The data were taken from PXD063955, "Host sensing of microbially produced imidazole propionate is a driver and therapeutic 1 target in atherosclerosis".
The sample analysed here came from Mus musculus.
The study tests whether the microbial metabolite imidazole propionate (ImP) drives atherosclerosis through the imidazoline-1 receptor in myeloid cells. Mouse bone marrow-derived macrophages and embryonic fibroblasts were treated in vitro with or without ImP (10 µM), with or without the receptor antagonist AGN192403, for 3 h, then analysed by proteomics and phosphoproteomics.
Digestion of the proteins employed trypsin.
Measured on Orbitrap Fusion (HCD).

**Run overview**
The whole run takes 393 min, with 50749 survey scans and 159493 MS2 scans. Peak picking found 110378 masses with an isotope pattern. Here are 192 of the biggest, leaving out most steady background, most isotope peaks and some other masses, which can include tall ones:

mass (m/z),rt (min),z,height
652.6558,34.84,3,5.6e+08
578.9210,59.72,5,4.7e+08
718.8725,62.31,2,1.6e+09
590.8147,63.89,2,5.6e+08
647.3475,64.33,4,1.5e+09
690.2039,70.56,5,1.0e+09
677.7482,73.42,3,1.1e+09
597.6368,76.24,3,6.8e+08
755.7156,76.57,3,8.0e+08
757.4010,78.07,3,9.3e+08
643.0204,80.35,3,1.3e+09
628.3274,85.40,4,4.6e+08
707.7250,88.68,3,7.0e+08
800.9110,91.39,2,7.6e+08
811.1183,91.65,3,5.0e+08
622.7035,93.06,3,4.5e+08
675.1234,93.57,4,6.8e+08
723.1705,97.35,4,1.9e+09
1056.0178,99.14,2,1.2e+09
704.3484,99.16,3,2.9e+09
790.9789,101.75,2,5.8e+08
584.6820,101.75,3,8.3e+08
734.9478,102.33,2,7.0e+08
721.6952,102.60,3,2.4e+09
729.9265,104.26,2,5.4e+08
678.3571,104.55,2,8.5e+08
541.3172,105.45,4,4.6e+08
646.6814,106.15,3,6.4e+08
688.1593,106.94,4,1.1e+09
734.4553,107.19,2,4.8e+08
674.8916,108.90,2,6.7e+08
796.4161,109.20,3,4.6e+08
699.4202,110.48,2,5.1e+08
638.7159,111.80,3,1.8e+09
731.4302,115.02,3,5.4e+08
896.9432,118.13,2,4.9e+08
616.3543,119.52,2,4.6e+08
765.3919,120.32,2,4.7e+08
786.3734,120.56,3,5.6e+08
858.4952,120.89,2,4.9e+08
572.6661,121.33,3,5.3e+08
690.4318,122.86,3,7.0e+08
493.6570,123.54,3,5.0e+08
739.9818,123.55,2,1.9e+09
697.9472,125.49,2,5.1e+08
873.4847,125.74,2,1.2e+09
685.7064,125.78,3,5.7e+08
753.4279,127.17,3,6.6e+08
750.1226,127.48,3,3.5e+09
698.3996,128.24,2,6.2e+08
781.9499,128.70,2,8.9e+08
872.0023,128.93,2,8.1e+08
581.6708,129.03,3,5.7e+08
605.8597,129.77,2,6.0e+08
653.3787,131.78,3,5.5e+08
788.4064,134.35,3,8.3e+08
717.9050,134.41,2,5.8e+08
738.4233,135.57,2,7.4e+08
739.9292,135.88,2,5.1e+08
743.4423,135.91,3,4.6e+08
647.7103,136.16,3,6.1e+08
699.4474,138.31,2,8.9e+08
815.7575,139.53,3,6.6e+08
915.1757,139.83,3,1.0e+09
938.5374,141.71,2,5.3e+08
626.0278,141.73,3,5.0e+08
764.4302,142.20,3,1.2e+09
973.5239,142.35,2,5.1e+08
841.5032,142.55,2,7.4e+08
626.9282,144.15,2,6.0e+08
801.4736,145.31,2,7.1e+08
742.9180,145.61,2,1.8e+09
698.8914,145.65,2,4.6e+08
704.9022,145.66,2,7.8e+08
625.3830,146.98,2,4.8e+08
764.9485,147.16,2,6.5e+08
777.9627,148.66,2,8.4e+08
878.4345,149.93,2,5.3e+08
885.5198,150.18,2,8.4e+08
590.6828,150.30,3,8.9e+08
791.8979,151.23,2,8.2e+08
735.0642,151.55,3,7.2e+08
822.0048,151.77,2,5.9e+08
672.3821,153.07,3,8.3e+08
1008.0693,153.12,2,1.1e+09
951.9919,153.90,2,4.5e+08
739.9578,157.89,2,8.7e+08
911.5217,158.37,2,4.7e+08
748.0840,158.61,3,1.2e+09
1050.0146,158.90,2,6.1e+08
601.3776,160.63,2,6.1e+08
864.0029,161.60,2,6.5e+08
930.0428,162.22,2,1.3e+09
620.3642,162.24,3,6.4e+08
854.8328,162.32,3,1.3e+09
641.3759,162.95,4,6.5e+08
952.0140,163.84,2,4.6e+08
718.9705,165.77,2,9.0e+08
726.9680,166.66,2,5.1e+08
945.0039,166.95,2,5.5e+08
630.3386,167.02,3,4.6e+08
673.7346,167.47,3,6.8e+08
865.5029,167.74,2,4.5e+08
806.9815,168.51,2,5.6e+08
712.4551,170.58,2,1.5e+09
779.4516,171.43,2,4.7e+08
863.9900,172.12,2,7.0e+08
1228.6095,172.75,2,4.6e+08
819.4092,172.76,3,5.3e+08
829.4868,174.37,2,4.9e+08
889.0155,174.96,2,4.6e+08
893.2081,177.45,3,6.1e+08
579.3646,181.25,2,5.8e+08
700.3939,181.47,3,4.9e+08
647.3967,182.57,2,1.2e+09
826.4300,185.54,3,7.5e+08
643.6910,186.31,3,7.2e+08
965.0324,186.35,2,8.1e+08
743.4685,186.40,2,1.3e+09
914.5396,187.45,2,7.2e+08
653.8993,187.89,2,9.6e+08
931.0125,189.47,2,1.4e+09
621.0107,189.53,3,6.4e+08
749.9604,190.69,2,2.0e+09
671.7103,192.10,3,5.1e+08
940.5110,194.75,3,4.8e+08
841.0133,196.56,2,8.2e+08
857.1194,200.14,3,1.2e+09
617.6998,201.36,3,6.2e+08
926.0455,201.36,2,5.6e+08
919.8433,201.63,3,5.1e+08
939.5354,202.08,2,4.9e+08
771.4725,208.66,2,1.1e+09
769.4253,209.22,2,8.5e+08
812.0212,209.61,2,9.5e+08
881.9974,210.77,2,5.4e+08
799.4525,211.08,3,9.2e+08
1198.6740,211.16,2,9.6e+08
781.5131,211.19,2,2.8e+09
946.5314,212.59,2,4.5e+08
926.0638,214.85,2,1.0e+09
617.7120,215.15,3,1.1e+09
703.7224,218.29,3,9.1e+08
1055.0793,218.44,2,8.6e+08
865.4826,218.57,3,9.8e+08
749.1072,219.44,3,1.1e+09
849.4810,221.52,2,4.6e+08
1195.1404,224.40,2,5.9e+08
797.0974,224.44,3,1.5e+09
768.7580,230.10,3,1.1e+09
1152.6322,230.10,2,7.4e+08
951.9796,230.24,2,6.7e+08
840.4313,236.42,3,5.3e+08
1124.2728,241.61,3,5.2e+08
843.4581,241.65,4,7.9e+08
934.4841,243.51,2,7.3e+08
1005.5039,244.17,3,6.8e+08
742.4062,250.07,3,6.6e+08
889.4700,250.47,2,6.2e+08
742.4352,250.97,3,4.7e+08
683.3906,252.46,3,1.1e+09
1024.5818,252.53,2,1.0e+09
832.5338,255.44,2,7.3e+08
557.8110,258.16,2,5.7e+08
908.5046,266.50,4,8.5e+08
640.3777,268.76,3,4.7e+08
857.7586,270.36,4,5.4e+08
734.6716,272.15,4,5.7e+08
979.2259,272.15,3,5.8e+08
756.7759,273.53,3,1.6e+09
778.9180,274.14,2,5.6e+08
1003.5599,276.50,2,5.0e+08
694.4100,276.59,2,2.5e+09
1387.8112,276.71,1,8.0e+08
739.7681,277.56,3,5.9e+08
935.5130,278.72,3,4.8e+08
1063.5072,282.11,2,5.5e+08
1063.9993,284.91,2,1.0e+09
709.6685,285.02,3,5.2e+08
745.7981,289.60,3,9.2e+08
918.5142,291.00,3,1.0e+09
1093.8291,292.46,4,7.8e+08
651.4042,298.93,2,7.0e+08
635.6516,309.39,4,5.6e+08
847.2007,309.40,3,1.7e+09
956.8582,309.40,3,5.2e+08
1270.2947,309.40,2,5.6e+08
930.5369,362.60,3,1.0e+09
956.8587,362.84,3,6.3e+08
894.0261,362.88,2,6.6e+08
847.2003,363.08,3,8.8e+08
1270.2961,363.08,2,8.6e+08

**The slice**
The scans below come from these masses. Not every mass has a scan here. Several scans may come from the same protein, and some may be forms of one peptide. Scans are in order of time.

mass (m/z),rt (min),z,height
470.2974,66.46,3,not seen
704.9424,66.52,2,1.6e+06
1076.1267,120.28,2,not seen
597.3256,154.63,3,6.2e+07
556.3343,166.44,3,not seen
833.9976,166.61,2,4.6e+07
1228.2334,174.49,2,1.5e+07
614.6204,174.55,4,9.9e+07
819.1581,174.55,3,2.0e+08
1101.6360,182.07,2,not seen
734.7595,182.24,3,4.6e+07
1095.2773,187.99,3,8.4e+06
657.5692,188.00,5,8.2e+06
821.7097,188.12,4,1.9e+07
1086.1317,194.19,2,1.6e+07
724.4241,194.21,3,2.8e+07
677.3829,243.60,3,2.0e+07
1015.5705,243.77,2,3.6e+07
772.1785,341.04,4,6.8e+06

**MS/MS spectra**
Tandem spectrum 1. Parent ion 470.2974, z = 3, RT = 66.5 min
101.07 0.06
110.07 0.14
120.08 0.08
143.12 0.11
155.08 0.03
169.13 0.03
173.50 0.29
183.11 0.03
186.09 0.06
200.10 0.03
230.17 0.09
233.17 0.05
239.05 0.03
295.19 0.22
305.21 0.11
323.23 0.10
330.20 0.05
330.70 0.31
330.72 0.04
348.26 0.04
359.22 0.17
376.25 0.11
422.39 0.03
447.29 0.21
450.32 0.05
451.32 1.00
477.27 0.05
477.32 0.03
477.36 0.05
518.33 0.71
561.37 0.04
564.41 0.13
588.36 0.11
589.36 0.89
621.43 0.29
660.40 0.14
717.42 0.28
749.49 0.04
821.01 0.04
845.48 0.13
What each peak is: y(1) at 451.32, y(2) at 564.41, y(3) at 621.43, y(5) at 749.49, b(1) at 376.25, b(2) at 447.29, b(3) at 518.33, b(4) at 589.36, b(5) at 660.40, b(6) at 717.42, b(8) at 845.48, a(1) at 348.26, internal GAG at 186.09, internal AAG at 200.10, intact tag at 305.21
Leading candidate: [+304.2071]-AAAAAGAGLK[+304.2071]
Assignment confidence: 99%
Competing matches: n/a

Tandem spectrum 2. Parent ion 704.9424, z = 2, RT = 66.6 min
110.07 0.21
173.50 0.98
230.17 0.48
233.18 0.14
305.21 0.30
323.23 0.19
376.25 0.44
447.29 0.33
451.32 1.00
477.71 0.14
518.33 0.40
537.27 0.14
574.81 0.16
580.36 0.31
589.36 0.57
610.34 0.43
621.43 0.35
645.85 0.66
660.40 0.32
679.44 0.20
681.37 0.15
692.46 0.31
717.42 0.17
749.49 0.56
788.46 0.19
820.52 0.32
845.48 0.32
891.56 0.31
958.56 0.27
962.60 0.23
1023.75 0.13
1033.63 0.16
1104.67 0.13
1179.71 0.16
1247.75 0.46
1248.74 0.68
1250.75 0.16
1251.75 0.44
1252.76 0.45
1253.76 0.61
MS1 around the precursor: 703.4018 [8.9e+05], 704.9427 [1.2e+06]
Same neutral mass as scan 1, at another charge and at about the same time. The peaks in common include that scan's b(3), b(4), b(5), b(6), b(8), y(1), y(3) and y(5).
What each peak is: y(1) at 451.32, y(3) at 621.43, y(4) at 692.46, y(5) at 749.49, y(6) at 820.52, y(7) at 891.56, y(8) at 962.60, y(9) at 1033.63, b(1) at 376.25, b(2) at 447.29, b(3) at 518.33, b(4) at 589.36, b(5) at 660.40, b(6) at 717.42, b(7) at 788.46, b(8) at 845.48, b(9) at 958.56, intact tag at 305.21
Leading candidate: [+304.2071]-AAAAAGAGLK[+304.2071]
Assignment confidence: 99%
Competing matches: n/a

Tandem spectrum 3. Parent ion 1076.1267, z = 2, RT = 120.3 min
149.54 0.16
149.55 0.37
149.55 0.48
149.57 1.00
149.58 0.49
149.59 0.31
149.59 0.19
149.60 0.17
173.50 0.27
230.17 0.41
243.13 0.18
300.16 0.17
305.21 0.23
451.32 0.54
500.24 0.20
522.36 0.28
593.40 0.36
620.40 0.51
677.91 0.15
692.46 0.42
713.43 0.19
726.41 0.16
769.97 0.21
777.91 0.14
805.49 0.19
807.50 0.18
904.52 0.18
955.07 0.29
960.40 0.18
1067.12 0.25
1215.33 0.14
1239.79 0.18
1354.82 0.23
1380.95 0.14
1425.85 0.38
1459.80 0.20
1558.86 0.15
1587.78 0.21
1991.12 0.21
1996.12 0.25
What each peak is: y(1) at 451.32, y(2) at 522.36, y(3) at 593.40, y(4) at 692.46, y(5) at 807.50, y(6) at 1239.79, y(7) at 1354.82, y(7)^2 at 677.91, y(8) at 1425.85, y(8)^2 at 713.43, y(9)^2 at 769.97, y(10)^2 at 805.49, y(13)^2 at 955.07, b(2) at 243.13, b(3) at 300.16, b(7) at 726.41, b(11) at 1459.80, b(12) at 1558.86, prec-18^2 at 1067.12, intact tag at 305.21
Leading candidate: LEGELALADK[+304.2071]DVAAK[+304.2071]
Assignment confidence: 99%
Competing matches: n/a

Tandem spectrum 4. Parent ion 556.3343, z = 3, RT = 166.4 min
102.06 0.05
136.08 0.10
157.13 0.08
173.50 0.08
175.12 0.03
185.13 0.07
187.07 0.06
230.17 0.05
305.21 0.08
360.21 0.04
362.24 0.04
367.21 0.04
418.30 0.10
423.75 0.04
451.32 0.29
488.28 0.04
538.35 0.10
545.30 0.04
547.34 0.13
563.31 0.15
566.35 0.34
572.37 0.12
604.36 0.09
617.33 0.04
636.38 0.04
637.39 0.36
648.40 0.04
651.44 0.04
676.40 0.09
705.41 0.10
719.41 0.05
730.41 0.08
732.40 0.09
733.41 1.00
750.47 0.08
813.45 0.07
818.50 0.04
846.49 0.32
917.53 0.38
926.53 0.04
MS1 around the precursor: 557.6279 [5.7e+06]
What each peak is: y(1) at 451.32, y(2) at 566.35, y(3) at 637.39, y(4) at 750.47, b(1) at 418.30, b(2) at 547.34, b(3) at 604.36, b(4) at 733.41, b(5) at 846.49, b(6) at 917.53, a(4) at 705.41, a(5) at 818.50, internal LA-28 at 157.13, internal LA at 185.13, internal EG at 187.07, immonium E at 102.06, intact tag at 305.21
Leading candidate: [+304.2071]-LEGELALADK[+304.2071]
Assignment confidence: 99%
Competing matches: n/a

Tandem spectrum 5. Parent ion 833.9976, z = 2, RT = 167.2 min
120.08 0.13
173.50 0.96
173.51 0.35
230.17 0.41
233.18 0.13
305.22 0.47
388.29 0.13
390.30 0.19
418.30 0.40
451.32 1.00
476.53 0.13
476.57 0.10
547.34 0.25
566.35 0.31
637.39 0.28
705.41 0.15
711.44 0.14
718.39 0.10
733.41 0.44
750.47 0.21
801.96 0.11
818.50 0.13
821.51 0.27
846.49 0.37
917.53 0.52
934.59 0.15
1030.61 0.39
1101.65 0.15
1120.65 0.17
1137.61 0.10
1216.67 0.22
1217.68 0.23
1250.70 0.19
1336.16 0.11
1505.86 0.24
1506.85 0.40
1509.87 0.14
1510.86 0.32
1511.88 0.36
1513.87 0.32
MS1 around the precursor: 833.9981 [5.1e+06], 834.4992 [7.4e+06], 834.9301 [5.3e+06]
The same neutral mass as scan 4, in a different charge state. Recurring here: that scan's b(2), b(4), b(5), b(6), y(1), y(2), y(3) and y(4).
What each peak is: y(1) at 451.32, y(2) at 566.35, y(3) at 637.39, y(4) at 750.47, y(5) at 821.51, y(6) at 934.59, y(8) at 1120.65, b(1) at 418.30, b(2) at 547.34, b(4) at 733.41, b(5) at 846.49, b(6) at 917.53, b(7) at 1030.61, b(8) at 1101.65, b(9) at 1216.67, a(1) at 390.30, a(4) at 705.41, a(5) at 818.50, intact tag at 305.22, b(9) M+1 at 1217.68
Leading candidate: [+304.2071]-LEGELALADK[+304.2071]
Assignment confidence: 99%
Competing matches: n/a

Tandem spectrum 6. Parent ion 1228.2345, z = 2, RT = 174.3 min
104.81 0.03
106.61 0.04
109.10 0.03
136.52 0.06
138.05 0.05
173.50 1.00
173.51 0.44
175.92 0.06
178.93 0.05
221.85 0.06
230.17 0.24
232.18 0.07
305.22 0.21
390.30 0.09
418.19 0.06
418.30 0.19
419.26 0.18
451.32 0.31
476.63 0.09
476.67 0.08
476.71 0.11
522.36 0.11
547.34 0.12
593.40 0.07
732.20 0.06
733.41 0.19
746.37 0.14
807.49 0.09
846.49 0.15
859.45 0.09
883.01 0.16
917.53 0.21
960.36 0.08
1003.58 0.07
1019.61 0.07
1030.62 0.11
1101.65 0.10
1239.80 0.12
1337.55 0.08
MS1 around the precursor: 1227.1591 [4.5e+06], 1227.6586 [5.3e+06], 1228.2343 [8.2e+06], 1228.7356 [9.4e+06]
Against scan 3, this peptide measures about 304.22 Da heavier. Shared peaks include scan 3's y(1), y(2), y(3), y(5) and y(6). Shifted by that mass: scan 3's b(2) to 547.34, b(7) to 1030.62.
What each peak is: y(1) at 451.32, y(2) at 522.36, y(3) at 593.40, y(5) at 807.49, y(6) at 1239.80, b(1) at 418.30, b(2) at 547.34, b(4) at 733.41, b(5) at 846.49, b(6) at 917.53, b(7) at 1030.62, b(8) at 1101.65, a(1) at 390.30, intact tag at 305.22
Leading candidate: [+304.2071]-LEGELALADK[+304.2071]DVAAK[+304.2071]
Assignment confidence: 99%
Competing matches: n/a

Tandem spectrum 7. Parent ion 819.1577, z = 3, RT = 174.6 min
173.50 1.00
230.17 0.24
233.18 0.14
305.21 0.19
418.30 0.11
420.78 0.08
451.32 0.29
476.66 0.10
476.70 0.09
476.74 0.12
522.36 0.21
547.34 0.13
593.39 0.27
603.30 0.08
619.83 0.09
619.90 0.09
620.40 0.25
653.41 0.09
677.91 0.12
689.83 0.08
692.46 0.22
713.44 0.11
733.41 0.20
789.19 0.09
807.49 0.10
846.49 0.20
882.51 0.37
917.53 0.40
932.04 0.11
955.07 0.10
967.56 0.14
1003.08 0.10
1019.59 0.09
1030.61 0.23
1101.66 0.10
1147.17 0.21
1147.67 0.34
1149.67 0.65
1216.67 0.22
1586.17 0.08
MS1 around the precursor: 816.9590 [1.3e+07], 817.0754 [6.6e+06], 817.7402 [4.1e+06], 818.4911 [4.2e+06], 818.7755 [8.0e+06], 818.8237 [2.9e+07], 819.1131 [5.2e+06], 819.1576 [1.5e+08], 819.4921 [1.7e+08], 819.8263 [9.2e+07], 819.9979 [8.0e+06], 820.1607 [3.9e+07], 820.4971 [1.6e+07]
Same neutral mass as scan 6, in a different charge state and at about the same time. Shared peaks include scan 6's b(5), b(6), b(7), b(8), y(1), y(2), y(3) and y(5).
What each peak is: y(1) at 451.32, y(2) at 522.36, y(3) at 593.39, y(4) at 692.46, y(5) at 807.49, y(6)^2 at 620.40, y(7)^2 at 677.91, y(8)^2 at 713.44, y(13)^2 at 955.07, y(14)^2 at 1019.59, b(1) at 418.30, b(2) at 547.34, b(4) at 733.41, b(5) at 846.49, b(6) at 917.53, b(7) at 1030.61, b(8) at 1101.66, b(9) at 1216.67, b(11)^2 at 882.51, b(12)^2 at 932.04, b(13)^2 at 967.56, b(14)^2 at 1003.08, intact tag at 305.21
Leading candidate: [+304.2071]-LEGELALADK[+304.2071]DVAAK[+304.2071]
Assignment confidence: 99%
Competing matches: n/a

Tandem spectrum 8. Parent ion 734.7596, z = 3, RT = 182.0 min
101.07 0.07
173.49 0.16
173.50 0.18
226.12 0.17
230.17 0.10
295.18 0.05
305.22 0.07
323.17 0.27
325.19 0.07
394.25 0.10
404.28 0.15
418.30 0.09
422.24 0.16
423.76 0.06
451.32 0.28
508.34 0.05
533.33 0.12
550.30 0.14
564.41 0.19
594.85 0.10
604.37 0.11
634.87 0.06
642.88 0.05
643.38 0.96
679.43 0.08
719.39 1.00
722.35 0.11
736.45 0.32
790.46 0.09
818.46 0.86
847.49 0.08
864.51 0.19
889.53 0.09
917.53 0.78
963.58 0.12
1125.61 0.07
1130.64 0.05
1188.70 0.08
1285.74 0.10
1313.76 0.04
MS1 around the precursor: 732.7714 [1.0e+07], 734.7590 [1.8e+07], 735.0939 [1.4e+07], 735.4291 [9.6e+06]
What each peak is: y(1) at 451.32, y(2) at 564.41, y(3) at 679.43, y(4) at 736.45, y(5) at 864.51, y(6) at 963.58, y(8) at 1188.70, y(8)^2 at 594.85, y(9) at 1285.74, y(9)^2 at 643.38, b(1) at 404.28, b(2) at 533.33, b(3) at 604.37, b(4) at 719.39, b(5) at 818.46, b(6) at 917.53, y(5)-17 at 847.49, y(5)-18^2 at 423.76, y(9)-17^2 at 634.87, a(5) at 790.46, a(6) at 889.53, internal PQ at 226.12, internal PPQ at 323.17, internal PQV at 325.19, internal VPPQ at 422.24, internal PPQVQ at 550.30, immonium Q at 101.07, intact tag at 305.22
Leading candidate: [+304.2071]-VEADVVPPQVQGDLK[+304.2071]
Assignment confidence: 99%
Competing matches: n/a

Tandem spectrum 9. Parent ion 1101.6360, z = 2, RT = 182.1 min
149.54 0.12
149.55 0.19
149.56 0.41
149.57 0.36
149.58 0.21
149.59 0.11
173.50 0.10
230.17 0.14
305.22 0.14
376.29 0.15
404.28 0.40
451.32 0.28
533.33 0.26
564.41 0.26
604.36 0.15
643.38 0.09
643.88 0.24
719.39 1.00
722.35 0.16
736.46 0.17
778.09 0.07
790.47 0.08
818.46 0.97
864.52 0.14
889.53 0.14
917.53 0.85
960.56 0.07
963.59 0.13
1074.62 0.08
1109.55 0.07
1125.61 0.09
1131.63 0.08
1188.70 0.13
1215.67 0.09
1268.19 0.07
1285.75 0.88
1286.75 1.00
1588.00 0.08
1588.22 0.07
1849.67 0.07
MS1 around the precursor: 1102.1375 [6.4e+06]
The same neutral mass as scan 8, at another charge and at about the same time. Shared peaks include scan 8's y(1), y(2), y(4), y(5), y(6), y(8), y(9) and y(9)^2.
What each peak is: y(1) at 451.32, y(2) at 564.41, y(4) at 736.46, y(5) at 864.52, y(6) at 963.59, y(8) at 1188.70, y(9) at 1285.75, y(9)^2 at 643.38, b(1) at 404.28, b(2) at 533.33, b(3) at 604.36, b(4) at 719.39, b(5) at 818.46, b(6) at 917.53, y(7)-17 at 1074.62, a(1) at 376.29, a(5) at 790.47, a(6) at 889.53, intact tag at 305.22, y(9) M+1 at 1286.75
Leading candidate: [+304.2071]-VEADVVPPQVQGDLK[+304.2071]
Assignment confidence: 99%
Competing matches: n/a

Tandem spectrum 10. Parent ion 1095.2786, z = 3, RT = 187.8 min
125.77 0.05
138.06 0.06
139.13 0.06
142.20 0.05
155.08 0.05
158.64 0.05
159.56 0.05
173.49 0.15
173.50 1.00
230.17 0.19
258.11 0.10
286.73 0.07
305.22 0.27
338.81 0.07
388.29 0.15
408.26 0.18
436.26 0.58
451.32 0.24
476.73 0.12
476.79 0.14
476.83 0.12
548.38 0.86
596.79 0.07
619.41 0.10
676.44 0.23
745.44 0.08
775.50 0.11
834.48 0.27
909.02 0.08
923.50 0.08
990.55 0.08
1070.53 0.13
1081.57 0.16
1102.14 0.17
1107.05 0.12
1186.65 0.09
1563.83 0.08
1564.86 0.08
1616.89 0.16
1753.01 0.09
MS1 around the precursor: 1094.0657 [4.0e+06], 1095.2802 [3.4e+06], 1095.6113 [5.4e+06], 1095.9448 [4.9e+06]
What each peak is: y(1) at 451.32, y(2) at 548.38, y(3) at 619.41, y(4) at 676.44, y(5) at 775.50, y(13) at 1616.89, y(16)^2 at 1102.14, b(1) at 436.26, b(6) at 923.50, b(8) at 1081.57, b(11)^2 at 834.48, b(14)^2 at 990.55, a(1) at 408.26, internal PG at 155.08, internal QE at 258.11, intact tag at 305.22
Leading candidate: [+304.2071]-MPSFGVSAPGK[+304.2071]PSQEASLEVGAPK[+304.2071]
Assignment confidence: 90%
Competing matches: n/a

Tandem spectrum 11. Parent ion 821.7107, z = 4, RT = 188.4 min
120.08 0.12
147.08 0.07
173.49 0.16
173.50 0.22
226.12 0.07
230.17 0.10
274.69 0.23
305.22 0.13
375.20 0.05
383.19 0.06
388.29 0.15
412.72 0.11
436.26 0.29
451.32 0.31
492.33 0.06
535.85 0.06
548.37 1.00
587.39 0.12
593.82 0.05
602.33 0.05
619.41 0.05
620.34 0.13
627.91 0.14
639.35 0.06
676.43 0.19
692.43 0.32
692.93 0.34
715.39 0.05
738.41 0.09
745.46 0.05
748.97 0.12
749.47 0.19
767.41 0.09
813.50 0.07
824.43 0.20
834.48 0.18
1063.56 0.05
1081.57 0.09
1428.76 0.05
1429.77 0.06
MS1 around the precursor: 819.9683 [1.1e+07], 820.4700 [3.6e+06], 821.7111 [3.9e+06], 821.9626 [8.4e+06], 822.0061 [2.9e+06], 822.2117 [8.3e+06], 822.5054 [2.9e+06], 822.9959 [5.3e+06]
Same neutral mass as scan 10, at another charge. The peaks in common include that scan's b(1), b(8), b(11)^2, y(1), y(2), y(3) and y(4).
What each peak is: y(1) at 451.32, y(2) at 548.37, y(2)^2 at 274.69, y(3) at 619.41, y(4) at 676.43, b(1) at 436.26, b(3) at 620.34, b(4) at 767.41, b(5) at 824.43, b(8) at 1081.57, b(11)^2 at 834.48, b(3)-18 at 602.33, b(8)-18 at 1063.56, internal APG at 226.12, internal PGK[+304.2071] at 587.39, internal K[+304.2071]PSQ at 745.46, immonium F at 120.08, intact tag at 305.22
Leading candidate: [+304.2071]-MPSFGVSAPGK[+304.2071]PSQEASLEVGAPK[+304.2071]
Assignment confidence: 90%
Competing matches: n/a

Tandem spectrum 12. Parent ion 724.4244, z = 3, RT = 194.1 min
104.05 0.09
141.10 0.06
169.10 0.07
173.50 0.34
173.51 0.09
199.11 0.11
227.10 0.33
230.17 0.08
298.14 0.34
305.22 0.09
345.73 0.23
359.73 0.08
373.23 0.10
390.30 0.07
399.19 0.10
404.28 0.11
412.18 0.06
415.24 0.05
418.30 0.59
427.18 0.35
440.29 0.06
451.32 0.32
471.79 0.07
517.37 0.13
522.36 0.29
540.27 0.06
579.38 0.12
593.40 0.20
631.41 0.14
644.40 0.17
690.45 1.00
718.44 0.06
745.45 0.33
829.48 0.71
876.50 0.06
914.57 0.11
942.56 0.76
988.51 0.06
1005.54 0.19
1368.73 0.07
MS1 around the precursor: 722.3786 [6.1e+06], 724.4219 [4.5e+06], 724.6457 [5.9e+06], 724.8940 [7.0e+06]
What each peak is: y(1) at 451.32, y(2) at 522.36, y(3) at 593.40, y(4) at 690.45, y(4)^2 at 345.73, b(1) at 418.30, b(3) at 644.40, b(5) at 829.48, b(6) at 942.56, b(10) at 1368.73, y(6)-18 at 914.57, a(1) at 390.30, internal PA-28 at 141.10, internal PA at 169.10, internal PE-28 at 199.11, internal PE at 227.10, internal PEA at 298.14, internal PEGQ at 412.18, internal PEAE at 427.18, internal PEAEL at 540.27, intact tag at 305.22
Leading candidate: [+304.2071]-LPEGQLPEAELPAAK[+304.2071]
Assignment confidence: 99%
Competing matches: n/a

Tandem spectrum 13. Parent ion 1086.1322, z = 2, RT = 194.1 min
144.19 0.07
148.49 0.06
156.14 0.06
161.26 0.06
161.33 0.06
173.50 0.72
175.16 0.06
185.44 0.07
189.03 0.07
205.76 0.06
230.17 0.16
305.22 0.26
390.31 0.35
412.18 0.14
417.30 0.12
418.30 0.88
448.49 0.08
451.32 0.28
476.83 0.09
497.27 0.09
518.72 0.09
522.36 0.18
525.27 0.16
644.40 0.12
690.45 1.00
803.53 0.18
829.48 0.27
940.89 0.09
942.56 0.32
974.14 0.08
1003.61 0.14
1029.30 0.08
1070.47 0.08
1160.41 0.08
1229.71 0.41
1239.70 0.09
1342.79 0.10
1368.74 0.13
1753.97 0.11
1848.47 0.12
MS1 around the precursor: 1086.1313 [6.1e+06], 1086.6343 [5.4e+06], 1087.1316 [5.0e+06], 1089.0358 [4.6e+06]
The same neutral mass as scan 12, in a different charge state and at about the same time. Shared peaks include scan 12's b(1), b(3), b(5), b(6), b(10), y(1), y(2) and y(4).
What each peak is: y(1) at 451.32, y(2) at 522.36, y(4) at 690.45, y(5) at 803.53, y(7) at 1003.61, y(9) at 1229.71, y(10) at 1342.79, y(14) at 1753.97, b(1) at 418.30, b(3) at 644.40, b(5) at 829.48, b(6) at 942.56, b(9) at 1239.70, b(10) at 1368.74, a(1) at 390.31, internal PEGQ at 412.18, internal PEGQL at 525.27, intact tag at 305.22
Leading candidate: [+304.2071]-LPEGQLPEAELPAAK[+304.2071]
Assignment confidence: 99%
Competing matches: n/a

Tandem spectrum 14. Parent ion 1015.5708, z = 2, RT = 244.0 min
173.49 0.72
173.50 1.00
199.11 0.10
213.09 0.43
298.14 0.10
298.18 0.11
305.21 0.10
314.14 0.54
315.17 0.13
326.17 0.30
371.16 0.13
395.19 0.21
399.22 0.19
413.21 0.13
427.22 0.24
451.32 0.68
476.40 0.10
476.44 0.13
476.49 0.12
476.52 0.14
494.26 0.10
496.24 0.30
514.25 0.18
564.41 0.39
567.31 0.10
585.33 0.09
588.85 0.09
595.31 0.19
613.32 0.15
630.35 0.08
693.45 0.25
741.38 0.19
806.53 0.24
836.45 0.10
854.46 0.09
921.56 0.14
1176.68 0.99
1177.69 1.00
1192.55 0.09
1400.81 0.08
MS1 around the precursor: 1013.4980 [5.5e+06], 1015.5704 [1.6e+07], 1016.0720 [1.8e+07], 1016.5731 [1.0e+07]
What each peak is: y(1) at 451.32, y(2) at 564.41, y(3) at 693.45, y(4) at 806.53, y(5) at 921.56, y(8) at 1176.68, y(8)^2 at 588.85, b(2) at 199.11, b(3) at 314.14, b(4) at 427.22, b(5) at 514.25, b(6) at 613.32, b(7) at 741.38, b(8) at 854.46, y(10)-17 at 1400.81, b(5)-18 at 496.24, b(6)-18 at 595.31, b(8)-18 at 836.45, a(4) at 399.22, a(6) at 585.33, internal PD at 213.09, internal LPS at 298.18, internal SVQ at 315.17, internal PDL at 326.17, internal PSAD at 371.16, internal PDLS at 413.21, intact tag at 305.21, y(8) M+1 at 1177.69
Leading candidate: TPDLSVQLPSADLELK[+304.2071]
Assignment confidence: 99%
Competing matches: n/a

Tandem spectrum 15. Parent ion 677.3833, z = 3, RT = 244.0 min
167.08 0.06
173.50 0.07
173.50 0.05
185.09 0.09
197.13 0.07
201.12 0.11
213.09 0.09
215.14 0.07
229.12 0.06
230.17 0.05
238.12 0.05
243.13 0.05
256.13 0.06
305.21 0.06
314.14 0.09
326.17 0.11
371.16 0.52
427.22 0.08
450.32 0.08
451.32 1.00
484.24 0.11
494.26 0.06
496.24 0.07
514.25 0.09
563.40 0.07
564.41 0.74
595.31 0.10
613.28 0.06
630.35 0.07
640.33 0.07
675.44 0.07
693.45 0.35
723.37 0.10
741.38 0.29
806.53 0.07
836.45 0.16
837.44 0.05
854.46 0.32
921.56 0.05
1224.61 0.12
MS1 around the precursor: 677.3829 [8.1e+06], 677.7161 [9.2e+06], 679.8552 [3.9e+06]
Same neutral mass as scan 14, in a different charge state and at about the same time. The peaks in common include scan 14's b(5), b(7), b(8), y(1), y(2), y(3), y(4) and y(5).
What each peak is: y(1) at 451.32, y(2) at 564.41, y(3) at 693.45, y(4) at 806.53, y(5) at 921.56, b(3) at 314.14, b(4) at 427.22, b(5) at 514.25, b(7) at 741.38, b(8) at 854.46, b(12) at 1224.61, y(3)-18 at 675.44, b(5)-18 at 496.24, b(6)-18 at 595.31, b(7)-18 at 723.37, b(8)-18 at 836.45, b(8)-17 at 837.44, internal PS-18 at 167.08, internal PS at 185.09, internal LS at 201.12, internal PD at 213.09, internal LE-28 at 215.14, internal DL at 229.12, internal PSA-18 at 238.12, internal LE at 243.13, internal PSA at 256.13, internal PDL at 326.17, internal PSAD at 371.16, internal PSADL at 484.24, internal PSADLE at 613.28, internal PDLSVQ at 640.33, intact tag at 305.21
Leading candidate: TPDLSVQLPSADLELK[+304.2071]
Assignment confidence: 99%
Competing matches: n/a

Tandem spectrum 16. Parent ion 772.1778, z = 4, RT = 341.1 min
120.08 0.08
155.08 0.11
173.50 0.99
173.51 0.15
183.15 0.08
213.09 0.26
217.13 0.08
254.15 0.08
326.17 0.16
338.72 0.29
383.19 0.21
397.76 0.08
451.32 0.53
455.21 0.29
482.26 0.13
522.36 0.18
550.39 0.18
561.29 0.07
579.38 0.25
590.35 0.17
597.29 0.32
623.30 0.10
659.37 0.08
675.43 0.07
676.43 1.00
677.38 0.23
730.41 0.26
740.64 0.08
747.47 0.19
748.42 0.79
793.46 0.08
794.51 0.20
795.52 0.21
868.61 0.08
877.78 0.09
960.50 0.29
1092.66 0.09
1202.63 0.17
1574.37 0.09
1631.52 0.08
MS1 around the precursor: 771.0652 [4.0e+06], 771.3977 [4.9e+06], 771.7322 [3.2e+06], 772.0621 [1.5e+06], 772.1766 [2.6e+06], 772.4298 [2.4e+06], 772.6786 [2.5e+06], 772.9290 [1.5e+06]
What each peak is: y(1) at 451.32, y(2) at 522.36, y(3) at 579.38, y(4) at 676.43, y(4)^2 at 338.72, y(5) at 747.47, b(3) at 590.35, b(4) at 677.38, b(5) at 748.42, b(7) at 960.50, b(9) at 1202.63, b(4)-18 at 659.37, b(5)-18 at 730.41, internal PG at 155.08, internal PD at 213.09, internal PGV at 254.15, internal PDL at 326.17, internal PGVE at 383.19, internal PDLE at 455.21, internal PGVEV at 482.26, internal PGVEVD at 597.29
Leading candidate: [+304.2071]-GEVSAPDLEVSLPGVEVDIQAPGAK[+304.2071]
Assignment confidence: 90%
Competing matches: n/a

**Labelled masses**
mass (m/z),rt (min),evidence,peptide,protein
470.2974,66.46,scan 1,[+304.2071]-AAAAAGAGLK[+304.2071],Ahnak2
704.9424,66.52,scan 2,[+304.2071]-AAAAAGAGLK[+304.2071],Ahnak2
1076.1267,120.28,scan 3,LEGELALADK[+304.2071]DVAAK[+304.2071],Ahnak2
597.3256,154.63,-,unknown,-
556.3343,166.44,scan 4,[+304.2071]-LEGELALADK[+304.2071],Ahnak2
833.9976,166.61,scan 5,[+304.2071]-LEGELALADK[+304.2071],Ahnak2
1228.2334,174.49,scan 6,[+304.2071]-LEGELALADK[+304.2071]DVAAK[+304.2071],Ahnak2
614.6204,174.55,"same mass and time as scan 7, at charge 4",[+304.2071]-LEGELALADK[+304.2071]DVAAK[+304.2071],Ahnak2
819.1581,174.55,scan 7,[+304.2071]-LEGELALADK[+304.2071]DVAAK[+304.2071],Ahnak2
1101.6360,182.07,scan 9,[+304.2071]-VEADVVPPQVQGDLK[+304.2071],Ahnak2
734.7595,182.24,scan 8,[+304.2071]-VEADVVPPQVQGDLK[+304.2071],Ahnak2
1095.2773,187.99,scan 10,[+304.2071]-MPSFGVSAPGK[+304.2071]PSQEASLEVGAPK[+304.2071],Ahnak2
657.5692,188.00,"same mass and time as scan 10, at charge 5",[+304.2071]-MPSFGVSAPGK[+304.2071]PSQEASLEVGAPK[+304.2071],Ahnak2
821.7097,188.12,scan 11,[+304.2071]-MPSFGVSAPGK[+304.2071]PSQEASLEVGAPK[+304.2071],Ahnak2
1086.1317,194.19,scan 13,[+304.2071]-LPEGQLPEAELPAAK[+304.2071],Ahnak2
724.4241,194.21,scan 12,[+304.2071]-LPEGQLPEAELPAAK[+304.2071],Ahnak2
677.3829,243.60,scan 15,TPDLSVQLPSADLELK[+304.2071],Ahnak2
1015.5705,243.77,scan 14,TPDLSVQLPSADLELK[+304.2071],Ahnak2
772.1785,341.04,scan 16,[+304.2071]-GEVSAPDLEVSLPGVEVDIQAPGAK[+304.2071],Ahnak2

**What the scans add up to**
- Scans 1, 2, 3, 4, 5, 6, 7, 8, 9, 10, 11, 12, 13, 14, 15 and 16: 8 peptides of AHNAK nucleoprotein 2 (Ahnak2, A0A7N9VR94). These scans cover residues 540-555, 578-587, 624-663, 871-885, 1600-1614 and 1711-1734 of its 3501 residues.